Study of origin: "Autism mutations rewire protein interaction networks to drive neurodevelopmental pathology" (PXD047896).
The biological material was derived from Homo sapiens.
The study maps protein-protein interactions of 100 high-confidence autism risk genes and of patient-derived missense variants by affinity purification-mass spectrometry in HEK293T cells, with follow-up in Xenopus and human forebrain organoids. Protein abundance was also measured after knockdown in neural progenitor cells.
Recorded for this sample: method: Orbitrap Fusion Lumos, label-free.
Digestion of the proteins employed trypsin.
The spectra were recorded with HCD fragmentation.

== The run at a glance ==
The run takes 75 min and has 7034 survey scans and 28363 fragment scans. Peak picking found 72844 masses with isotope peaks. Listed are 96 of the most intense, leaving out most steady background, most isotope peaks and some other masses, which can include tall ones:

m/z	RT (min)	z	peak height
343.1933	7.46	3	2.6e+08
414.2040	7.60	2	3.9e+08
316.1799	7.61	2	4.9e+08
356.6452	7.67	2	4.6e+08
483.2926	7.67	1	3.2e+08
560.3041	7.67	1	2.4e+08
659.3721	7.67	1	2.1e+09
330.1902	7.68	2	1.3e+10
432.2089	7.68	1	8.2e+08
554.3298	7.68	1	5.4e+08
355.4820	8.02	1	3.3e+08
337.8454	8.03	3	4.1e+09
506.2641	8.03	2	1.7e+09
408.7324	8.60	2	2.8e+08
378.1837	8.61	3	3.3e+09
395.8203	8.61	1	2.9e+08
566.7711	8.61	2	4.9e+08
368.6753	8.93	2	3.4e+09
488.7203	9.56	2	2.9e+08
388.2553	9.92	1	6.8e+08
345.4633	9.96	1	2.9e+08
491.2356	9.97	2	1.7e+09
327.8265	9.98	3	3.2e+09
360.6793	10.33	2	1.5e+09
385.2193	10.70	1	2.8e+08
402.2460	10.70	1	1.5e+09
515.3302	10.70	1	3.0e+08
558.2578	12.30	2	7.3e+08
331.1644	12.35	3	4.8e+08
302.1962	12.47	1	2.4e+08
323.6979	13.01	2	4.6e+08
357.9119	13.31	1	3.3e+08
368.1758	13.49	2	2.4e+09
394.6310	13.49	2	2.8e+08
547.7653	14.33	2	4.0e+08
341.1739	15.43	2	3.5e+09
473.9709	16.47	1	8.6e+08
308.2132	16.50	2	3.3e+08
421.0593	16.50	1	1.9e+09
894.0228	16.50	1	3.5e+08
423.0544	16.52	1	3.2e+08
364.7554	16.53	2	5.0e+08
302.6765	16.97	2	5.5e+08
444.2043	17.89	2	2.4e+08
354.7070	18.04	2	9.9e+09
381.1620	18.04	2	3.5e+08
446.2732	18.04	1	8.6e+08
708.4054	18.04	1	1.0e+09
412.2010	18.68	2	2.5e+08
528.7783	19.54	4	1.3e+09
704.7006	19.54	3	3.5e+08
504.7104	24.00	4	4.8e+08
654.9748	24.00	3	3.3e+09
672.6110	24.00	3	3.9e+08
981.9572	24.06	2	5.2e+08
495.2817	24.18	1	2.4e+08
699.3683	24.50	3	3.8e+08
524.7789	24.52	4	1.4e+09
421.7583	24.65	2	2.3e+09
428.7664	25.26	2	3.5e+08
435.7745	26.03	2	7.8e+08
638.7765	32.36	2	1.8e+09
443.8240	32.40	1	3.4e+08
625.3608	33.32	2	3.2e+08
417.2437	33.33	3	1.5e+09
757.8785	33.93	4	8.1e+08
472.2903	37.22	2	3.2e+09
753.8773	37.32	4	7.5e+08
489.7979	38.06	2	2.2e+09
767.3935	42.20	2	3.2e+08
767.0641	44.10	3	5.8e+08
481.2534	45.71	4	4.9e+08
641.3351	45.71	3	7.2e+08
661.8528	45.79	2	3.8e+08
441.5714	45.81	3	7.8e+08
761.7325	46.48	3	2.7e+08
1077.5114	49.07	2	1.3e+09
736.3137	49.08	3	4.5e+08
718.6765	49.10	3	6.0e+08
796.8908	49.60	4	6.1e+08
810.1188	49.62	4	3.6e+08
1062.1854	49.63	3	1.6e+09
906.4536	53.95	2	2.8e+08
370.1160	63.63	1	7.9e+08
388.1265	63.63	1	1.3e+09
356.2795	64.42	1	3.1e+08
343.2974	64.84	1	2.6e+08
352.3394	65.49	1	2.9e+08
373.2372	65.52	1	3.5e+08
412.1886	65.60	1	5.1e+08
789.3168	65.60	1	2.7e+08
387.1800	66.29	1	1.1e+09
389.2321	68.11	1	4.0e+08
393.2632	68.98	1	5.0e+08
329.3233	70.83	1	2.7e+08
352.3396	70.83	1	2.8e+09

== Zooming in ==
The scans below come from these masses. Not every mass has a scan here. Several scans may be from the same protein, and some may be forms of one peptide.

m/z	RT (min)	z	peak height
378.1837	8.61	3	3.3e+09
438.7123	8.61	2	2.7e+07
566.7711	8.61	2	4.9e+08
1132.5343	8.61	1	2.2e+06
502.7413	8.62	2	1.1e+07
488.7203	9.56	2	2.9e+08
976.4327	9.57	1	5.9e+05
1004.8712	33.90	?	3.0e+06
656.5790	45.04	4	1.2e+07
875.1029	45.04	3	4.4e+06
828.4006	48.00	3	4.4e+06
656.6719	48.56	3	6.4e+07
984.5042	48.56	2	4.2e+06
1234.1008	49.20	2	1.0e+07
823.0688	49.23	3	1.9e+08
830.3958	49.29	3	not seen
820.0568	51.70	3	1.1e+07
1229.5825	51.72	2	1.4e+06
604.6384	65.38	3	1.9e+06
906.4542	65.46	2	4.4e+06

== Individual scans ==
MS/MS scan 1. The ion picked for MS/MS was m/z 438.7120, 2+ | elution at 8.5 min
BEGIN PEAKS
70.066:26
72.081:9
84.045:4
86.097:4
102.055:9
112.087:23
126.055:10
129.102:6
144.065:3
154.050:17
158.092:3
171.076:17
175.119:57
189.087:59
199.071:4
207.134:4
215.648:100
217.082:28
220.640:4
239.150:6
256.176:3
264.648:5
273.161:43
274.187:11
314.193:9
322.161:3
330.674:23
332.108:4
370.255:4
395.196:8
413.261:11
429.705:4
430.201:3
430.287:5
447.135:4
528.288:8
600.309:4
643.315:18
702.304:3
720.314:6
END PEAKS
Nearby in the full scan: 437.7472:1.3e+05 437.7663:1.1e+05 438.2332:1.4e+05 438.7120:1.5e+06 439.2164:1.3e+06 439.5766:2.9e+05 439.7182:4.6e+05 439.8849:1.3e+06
Ranking:
#1 SEDDVRR [99%]
From: CUGBP Elav-like family member 4 (CELF4, Q9BZC1)
Peaks accounted for:
ion	m/z
a2	189.087
y1	175.119
y4^2	273.161
b2	217.082
immonium R-NH3	112.087
y5^2	330.674
y5-NH3	643.315
y3-NH3	413.261
y2-NH3	314.193
immonium V	72.081
immonium E	102.055
y6^2	395.196
y4-NH3	528.288
y3	430.287
y4-NH3^2	264.648
b4	447.135
parent-H2O^2	429.705
b2-H2O	199.071
b3	332.108
immonium E-H2O	84.045
y1-NH3	158.092
parent-NH3^2	430.201
b6	702.304
int(VR)	256.176
y5-NH3^2	322.161

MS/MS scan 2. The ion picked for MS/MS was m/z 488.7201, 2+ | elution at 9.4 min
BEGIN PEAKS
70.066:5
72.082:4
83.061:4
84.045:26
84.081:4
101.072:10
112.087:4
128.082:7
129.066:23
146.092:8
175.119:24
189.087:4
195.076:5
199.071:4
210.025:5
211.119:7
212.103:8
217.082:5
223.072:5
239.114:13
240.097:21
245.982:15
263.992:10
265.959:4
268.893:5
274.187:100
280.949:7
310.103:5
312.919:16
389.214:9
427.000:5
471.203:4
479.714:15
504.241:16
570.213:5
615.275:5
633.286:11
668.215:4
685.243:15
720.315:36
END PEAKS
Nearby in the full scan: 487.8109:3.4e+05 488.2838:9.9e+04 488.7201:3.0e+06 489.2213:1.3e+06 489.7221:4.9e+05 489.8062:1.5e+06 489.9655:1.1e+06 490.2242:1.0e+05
Ranking:
#1 QQSEDDVR [99%]
From: CUGBP Elav-like family member 4 (CELF4, Q9BZC1)
Peaks accounted for:
ion	m/z
y2	274.187
y6	720.315
immonium E-H2O	84.045
y1	175.119
b2-NH3	240.097
y4	504.241
b6-H2O	685.243
parent-H2O^2	479.714
b2-H2O	239.114
y5	633.286
a1	101.072
y3	389.214
y5-H2O	615.275
int(SE)	217.082
b5-H2O	570.213
immonium V	72.082
int(SE-CO)	189.087
int(SE-H2O)	199.071
immonium R-NH3	112.087

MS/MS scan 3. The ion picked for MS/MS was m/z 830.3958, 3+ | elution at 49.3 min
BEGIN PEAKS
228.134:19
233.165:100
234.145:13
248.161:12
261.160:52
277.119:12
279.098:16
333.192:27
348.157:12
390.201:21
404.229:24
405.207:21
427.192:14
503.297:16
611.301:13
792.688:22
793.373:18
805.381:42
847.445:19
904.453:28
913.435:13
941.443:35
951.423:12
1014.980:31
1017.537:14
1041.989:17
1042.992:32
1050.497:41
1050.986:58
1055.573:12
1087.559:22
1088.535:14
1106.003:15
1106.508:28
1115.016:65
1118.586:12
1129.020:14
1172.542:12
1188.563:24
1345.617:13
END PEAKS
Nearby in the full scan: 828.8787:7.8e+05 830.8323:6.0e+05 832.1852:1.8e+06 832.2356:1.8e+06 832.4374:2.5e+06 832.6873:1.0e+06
Ranking:
#1 LFEAFGNIEEC(+57.02)TILRGPDGNSK with a sodium ion in place of a proton (+21.982 Da); the site is not settled [40%]
#2 something unlisted [60%]
From: CUGBP Elav-like family member 4 (CELF4, Q9BZC1), if the peptide is right
Peaks accounted for:
ion	m/z
a2	233.165
y20^2	1115.016
b2	261.160
y19^2	1050.497
y17^2	941.443
b18^2	1042.992
y18^2	1014.980
y20-NH3^2	1106.508
y21^2	1188.563
b3	390.201
y4	405.207
int(NI)	228.134
y19-NH3^2	1041.989
y20-H2O^2	1106.003
y2	234.145
b10	1172.542
int(FE)	277.119
int(FEA)	348.157

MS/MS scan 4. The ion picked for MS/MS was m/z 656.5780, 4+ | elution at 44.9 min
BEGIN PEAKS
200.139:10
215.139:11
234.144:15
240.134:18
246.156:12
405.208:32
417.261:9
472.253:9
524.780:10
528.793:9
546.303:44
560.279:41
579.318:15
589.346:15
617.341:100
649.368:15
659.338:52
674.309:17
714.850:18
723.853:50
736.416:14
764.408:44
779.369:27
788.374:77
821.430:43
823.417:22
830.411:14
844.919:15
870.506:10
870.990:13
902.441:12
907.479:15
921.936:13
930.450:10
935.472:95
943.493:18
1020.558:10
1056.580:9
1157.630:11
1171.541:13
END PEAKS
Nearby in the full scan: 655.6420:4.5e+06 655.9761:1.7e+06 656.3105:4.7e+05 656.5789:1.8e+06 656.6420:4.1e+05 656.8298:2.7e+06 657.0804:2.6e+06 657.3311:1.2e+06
Ranking:
#1 RLFEAFGNIEEC(+57.02)TILRGPDGNSK [99%]
From: CUGBP Elav-like family member 4 (CELF4, Q9BZC1)
Peaks accounted for:
ion	m/z
b5	617.341
b8	935.472
y14^2	788.374
y12^2	659.338
y13^2	723.853
b6	764.408
b4	546.303
b7	821.430
y4	405.208
y14-H2O^2	779.369
y13-H2O^2	714.850
y9	943.493
y7	674.309
a8	907.479
y11^2	579.318
y15^2	844.919
y2	234.144
a5	589.346
a6	736.416
y8	830.411
y17-NH3^2	921.936
y11	1157.630
int(TI)	215.139
b9^2	524.780
y17^2	930.450
y10	1056.580
y9^2	472.253
y10^2	528.793
b3	417.261

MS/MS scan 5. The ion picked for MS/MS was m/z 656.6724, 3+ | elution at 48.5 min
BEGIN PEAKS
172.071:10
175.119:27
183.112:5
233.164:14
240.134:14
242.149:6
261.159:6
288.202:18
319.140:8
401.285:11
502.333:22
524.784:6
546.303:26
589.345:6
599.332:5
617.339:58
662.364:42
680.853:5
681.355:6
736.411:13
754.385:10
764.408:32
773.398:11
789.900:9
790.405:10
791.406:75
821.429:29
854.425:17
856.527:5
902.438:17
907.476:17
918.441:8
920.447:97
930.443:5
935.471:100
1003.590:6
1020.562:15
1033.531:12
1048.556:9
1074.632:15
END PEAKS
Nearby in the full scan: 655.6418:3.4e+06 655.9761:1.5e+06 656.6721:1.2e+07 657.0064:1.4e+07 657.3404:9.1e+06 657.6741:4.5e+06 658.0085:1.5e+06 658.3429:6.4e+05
Against scan 4, the neutral mass is about 655.29 Da lighter. The peaks in common include scan 4's b4, b5, b6, b7, b8 and b9^2. Moved by the same mass: that scan's y8 to 175.119 (y1 here), y9 to 288.202 (y2 here), y10 to 401.285 (y3 here), y11 to 502.333 (y4 here).
Ranking:
#1 RLFEAFGNIEEC(+57.02)TILR [99%]
From: CUGBP Elav-like family member 4 (CELF4, Q9BZC1)
Peaks accounted for:
ion	m/z
b8	935.471
y7	920.447
y6	791.406
b5	617.339
y5	662.364
b6	764.408
b7	821.429
y1	175.119
b4	546.303
y4	502.333
y2	288.202
y7-H2O	902.438
a8	907.476
a9	1020.562
int(LF-CO)	233.164
a6	736.411
y8	1033.531
y3	401.285
y6-H2O	773.398
int(GN)	172.071
b9	1048.556
b8-NH3	918.441
int(FGN)	319.140
a5	589.345
b9^2	524.784
int(LF)	261.159
b5-H2O	599.332

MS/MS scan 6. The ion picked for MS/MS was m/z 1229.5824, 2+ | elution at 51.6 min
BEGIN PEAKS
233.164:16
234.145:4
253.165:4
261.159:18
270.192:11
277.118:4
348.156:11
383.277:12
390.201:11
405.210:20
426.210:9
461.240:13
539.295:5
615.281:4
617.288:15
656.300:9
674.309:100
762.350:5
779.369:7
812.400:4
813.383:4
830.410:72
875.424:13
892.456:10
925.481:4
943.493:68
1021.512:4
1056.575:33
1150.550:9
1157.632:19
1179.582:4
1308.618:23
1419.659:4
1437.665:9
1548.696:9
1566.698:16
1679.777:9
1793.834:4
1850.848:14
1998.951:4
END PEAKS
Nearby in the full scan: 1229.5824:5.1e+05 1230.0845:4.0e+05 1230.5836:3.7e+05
Against scan 4, the neutral mass is about 165.13 Da lighter. The peaks in common include that scan's y2, y4, y7, y8, y9, y10 and y11.
Ranking:
#1 LFEAFGNIEEC(+47.98)TILRGPDGNSK [90%]
From: CUGBP Elav-like family member 4 (CELF4, Q9BZC1)
Peaks accounted for:
ion	m/z
y7	674.309
y8	830.410
y9	943.493
y10	1056.575
y12	1308.618
y4	405.210
y11	1157.632
b2	261.159
y14	1566.698
a2	233.164
y6	617.288
y17	1850.848
b8-NH3	875.424
b4	461.240
int(ILR)	383.277
b3	390.201
int(FEA)	348.156
int(LR)	270.192
b8	892.456
b10	1150.550
y15	1679.777
y7-H2O	656.300
int(RGPD)	426.210
y13	1437.665
y14-H2O	1548.696
b7	779.369
b7-NH3	762.350
y16	1793.834
y13-H2O	1419.659
y2	234.145
y9-H2O	925.481
y8-H2O	812.400
int(FE)	277.118
y8-NH3	813.383

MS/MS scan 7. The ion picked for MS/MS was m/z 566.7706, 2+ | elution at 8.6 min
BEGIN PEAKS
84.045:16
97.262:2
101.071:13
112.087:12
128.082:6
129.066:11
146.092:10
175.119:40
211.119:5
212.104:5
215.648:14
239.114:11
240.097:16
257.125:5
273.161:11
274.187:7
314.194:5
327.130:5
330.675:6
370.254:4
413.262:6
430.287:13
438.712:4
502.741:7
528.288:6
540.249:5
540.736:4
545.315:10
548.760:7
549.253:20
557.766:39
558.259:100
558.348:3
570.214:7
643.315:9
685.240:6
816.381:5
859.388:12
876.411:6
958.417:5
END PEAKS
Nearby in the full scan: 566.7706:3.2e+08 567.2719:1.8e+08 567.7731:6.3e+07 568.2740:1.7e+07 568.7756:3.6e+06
Relative to scan 2, the neutral mass is about 156.10 Da heavier. Shared peaks include that scan's y1. Moved by the same mass: scan 2's y2 to 430.287 (y3 here), y3 to 545.315 (y4 here), y6 to 876.411 (y7 here).
Ranking:
#1 QQSEDDVRR [99%]
From: CUGBP Elav-like family member 4 (CELF4, Q9BZC1)
Peaks accounted for:
ion	m/z
parent-NH3^2	558.259
y1	175.119
parent-H2O^2	557.766
b2-NH3	240.097
immonium E-H2O	84.045
a1	101.071
y3	430.287
y7-NH3	859.388
immonium R-NH3	112.087
b2-H2O	239.114
y4^2	273.161
y4	545.315
y5-NH3	643.315
y8^2	502.741
b5-H2O	570.214
y3-NH3	413.262
y5^2	330.675
b6-H2O	685.240
y4-NH3	528.288
y7	876.411
y2-NH3	314.194
b8	958.417
b3-NH3	327.130
b2	257.125
y7^2	438.712

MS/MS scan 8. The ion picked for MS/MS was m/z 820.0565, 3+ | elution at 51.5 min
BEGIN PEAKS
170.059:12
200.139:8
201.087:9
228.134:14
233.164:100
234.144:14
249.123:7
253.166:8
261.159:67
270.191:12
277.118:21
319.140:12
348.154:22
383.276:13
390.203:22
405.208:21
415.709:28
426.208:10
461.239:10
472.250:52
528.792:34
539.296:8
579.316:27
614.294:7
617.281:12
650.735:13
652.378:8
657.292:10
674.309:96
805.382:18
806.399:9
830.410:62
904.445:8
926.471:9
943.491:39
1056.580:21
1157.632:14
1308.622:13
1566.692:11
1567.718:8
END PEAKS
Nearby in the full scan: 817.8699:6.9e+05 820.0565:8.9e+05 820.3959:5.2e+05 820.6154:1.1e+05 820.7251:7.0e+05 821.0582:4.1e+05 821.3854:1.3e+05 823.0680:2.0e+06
Same neutral mass as scan 6, at another charge and at about the same time. The peaks in common include that scan's y6, y7, y8, y9, y10, y11, y12 and y14.
Ranking:
#1 LFEAFGNIEEC(+47.98)TILRGPDGNSK [90%]
From: CUGBP Elav-like family member 4 (CELF4, Q9BZC1)
Peaks accounted for:
ion	m/z
a2	233.164
y7	674.309
b2	261.159
y8	830.410
y9^2	472.250
y9	943.491
y10^2	528.792
y8^2	415.709
y11^2	579.316
int(FEA)	348.154
b3	390.203
y10	1056.580
y4	405.208
int(FE)	277.118
y11	1157.632
y2	234.144
int(NI)	228.134
int(ILR)	383.276
y12	1308.622
y6	617.281
int(LR)	270.191
int(FGN)	319.140
y14	1566.692
b4	461.239
int(RGPD)	426.208
y9-NH3	926.471
int(EA)	201.087
int(NI-CO)	200.139
int(FE-CO)	249.123

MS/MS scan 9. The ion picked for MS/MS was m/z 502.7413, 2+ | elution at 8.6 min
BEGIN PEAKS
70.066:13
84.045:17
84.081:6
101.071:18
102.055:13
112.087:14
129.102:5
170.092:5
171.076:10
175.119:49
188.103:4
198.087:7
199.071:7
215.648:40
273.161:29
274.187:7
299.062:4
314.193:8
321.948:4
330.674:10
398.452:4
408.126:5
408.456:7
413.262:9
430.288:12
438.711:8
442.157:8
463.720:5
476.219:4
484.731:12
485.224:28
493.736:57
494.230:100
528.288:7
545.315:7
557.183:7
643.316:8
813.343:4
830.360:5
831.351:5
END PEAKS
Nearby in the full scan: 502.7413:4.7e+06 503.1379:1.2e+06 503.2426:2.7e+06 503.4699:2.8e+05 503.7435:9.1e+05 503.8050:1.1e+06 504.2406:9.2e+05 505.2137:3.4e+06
Against scan 7, this peptide measures about 128.06 Da lighter. The two peak together, so the shorter may have broken off the longer in the ion source. Shared peaks include that scan's y1, y3, y4, y4^2, y5^2 and y7^2. Shifted by that mass: that scan's b8 to 830.360 (b7 here).
Ranking:
#1 QSEDDVRR [99%]
From: CUGBP Elav-like family member 4 (CELF4, Q9BZC1)
Peaks accounted for:
ion	m/z
parent-NH3^2	494.230
parent-H2O^2	493.736
y1	175.119
y4^2	273.161
a1	101.071
immonium E-H2O	84.045
immonium R-NH3	112.087
immonium E	102.055
y3	430.288
y5^2	330.674
y3-NH3	413.262
y2-NH3	314.193
b4-H2O	442.157
y7^2	438.711
y5-NH3	643.316
b5-H2O	557.183
y4	545.315
b2-NH3	199.071
y4-NH3	528.288
b2-H2O	198.087
b7	830.360
a2	188.103
b7-NH3	813.343

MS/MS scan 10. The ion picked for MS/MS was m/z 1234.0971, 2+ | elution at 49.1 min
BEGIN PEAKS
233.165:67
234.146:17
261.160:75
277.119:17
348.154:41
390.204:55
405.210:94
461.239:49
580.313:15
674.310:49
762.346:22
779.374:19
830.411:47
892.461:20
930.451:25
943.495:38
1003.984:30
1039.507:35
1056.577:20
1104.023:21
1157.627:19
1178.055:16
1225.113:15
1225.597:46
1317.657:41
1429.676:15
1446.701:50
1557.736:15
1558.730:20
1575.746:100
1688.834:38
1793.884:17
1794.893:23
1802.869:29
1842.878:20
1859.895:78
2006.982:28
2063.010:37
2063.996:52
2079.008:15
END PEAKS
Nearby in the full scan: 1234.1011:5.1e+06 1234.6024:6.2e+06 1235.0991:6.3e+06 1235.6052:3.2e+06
Compared with scan 6, this peptide measures about 9.03 Da heavier. Shared peaks include that scan's b8, y2, y4, y7, y8, y9, y10 and y11. Shifted by that mass: that scan's y12 to 1317.657, y13 to 1446.701, y14 to 1575.746, y15 to 1688.834, y16 to 1802.869.
Ranking:
#1 LFEAFGNIEEC(+57.02)TILRGPDGNSK [99%]
From: CUGBP Elav-like family member 4 (CELF4, Q9BZC1)
Peaks accounted for:
ion	m/z
y14	1575.746
y4	405.210
y17	1859.895
b2	261.160
a2	233.165
b3	390.204
y13	1446.701
b4	461.239
y7	674.310
y8	830.411
parent-NH3^2	1225.597
int(FEA)	348.154
y12	1317.657
y9	943.495
y15	1688.834
y19^2	1039.507
y18^2	1003.984
y16	1802.869
y17^2	930.451
b15+i	1794.893
b7-NH3	762.346
y20^2	1104.023
b8	892.461
y14-NH3	1558.730
y17-NH3	1842.878
y10	1056.577
b7	779.374
y11	1157.627
b15	1793.884
y2	234.146
int(FE)	277.119
y14-H2O	1557.736
y13-NH3	1429.676

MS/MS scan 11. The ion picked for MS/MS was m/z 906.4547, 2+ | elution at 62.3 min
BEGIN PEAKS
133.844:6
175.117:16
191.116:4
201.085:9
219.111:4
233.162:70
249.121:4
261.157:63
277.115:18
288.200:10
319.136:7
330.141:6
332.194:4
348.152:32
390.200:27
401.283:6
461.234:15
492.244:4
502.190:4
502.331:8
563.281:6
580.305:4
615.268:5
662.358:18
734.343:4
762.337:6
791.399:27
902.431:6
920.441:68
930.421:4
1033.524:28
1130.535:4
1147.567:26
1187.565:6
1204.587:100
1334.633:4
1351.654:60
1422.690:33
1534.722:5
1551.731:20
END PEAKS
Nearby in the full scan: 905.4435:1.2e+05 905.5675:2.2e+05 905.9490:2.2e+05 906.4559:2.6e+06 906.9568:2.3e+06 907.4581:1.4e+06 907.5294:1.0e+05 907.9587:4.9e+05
Compared with scan 5, this peptide measures about 156.10 Da lighter. Shared peaks include scan 5's y1, y2, y3, y4, y5, y6, y7 and y8. Moved by the same mass: that scan's b4 to 390.200 (b3 here), b5 to 461.234 (b4 here).
Ranking:
#1 LFEAFGNIEEC(+57.02)TILR [99%]
From: CUGBP Elav-like family member 4 (CELF4, Q9BZC1)
Peaks accounted for:
ion	m/z
y10	1204.587
a2	233.162
y7	920.441
b2	261.157
y11	1351.654
y12	1422.690
int(FEA)	348.152
y8	1033.524
y6	791.399
b3	390.200
y9	1147.567
y13	1551.731
int(FE)	277.115
y5	662.358
y1	175.117
b4	461.234
y2	288.200
int(EA)	201.085
y4	502.331
int(FGN)	319.136
y10-NH3	1187.565
y7-H2O	902.431
int(FEA-H2O)	330.141
b7-NH3	762.337
y3	401.283
y9-NH3	1130.535
y11-NH3	1334.633
int(AF-CO)	191.116
int(FE-CO)	249.121
int(AF)	219.111

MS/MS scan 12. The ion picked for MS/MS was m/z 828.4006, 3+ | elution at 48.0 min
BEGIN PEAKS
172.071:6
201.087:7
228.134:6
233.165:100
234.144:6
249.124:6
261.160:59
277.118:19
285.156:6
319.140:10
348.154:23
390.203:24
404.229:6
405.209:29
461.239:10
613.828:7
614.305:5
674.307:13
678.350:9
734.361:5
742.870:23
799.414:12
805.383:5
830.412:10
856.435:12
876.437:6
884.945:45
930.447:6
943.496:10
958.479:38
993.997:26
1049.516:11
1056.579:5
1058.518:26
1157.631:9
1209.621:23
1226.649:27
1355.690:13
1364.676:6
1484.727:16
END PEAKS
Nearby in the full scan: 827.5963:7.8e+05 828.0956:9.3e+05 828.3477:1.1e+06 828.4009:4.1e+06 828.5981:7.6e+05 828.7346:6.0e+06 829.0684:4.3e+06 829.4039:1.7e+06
Ranking: no reliable match

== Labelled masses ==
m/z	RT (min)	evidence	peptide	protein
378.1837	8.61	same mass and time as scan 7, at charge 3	QQSEDDVRR	CELF4
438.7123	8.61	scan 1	SEDDVRR	CELF4
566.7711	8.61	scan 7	QQSEDDVRR	CELF4
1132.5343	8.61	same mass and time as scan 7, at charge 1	QQSEDDVRR	CELF4
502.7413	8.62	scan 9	QSEDDVRR	CELF4
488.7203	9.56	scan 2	QQSEDDVR	CELF4
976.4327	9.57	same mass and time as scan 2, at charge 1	QQSEDDVR	CELF4
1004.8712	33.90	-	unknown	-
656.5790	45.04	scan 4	RLFEAFGNIEEC(+57.02)TILRGPDGNSK	CELF4
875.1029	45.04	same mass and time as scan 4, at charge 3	RLFEAFGNIEEC(+57.02)TILRGPDGNSK	CELF4
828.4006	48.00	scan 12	unknown	-
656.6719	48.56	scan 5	RLFEAFGNIEEC(+57.02)TILR	CELF4
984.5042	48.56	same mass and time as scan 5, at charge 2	RLFEAFGNIEEC(+57.02)TILR	CELF4
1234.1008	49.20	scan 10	LFEAFGNIEEC(+57.02)TILRGPDGNSK	CELF4
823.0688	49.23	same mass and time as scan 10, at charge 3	LFEAFGNIEEC(+57.02)TILRGPDGNSK	CELF4
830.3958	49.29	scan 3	LFEAFGNIEEC(+57.02)TILRGPDGNSK plus a sodium ion in place of a proton (+21.982 Da), site not determined (only a guess)	CELF4, if the peptide is right
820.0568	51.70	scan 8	LFEAFGNIEEC(+47.98)TILRGPDGNSK	CELF4
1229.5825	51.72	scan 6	LFEAFGNIEEC(+47.98)TILRGPDGNSK	CELF4
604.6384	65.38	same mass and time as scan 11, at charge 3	LFEAFGNIEEC(+57.02)TILR	CELF4
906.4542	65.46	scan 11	LFEAFGNIEEC(+57.02)TILR	CELF4

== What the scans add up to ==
- Scans 1, 2, 4, 5, 6, 7, 8, 9, 10 and 11: 8 peptides of CUGBP Elav-like family member 4 (CELF4, Q9BZC1). These scans cover residues 162-192 of its 486 residues. Scan 3 may belong here too.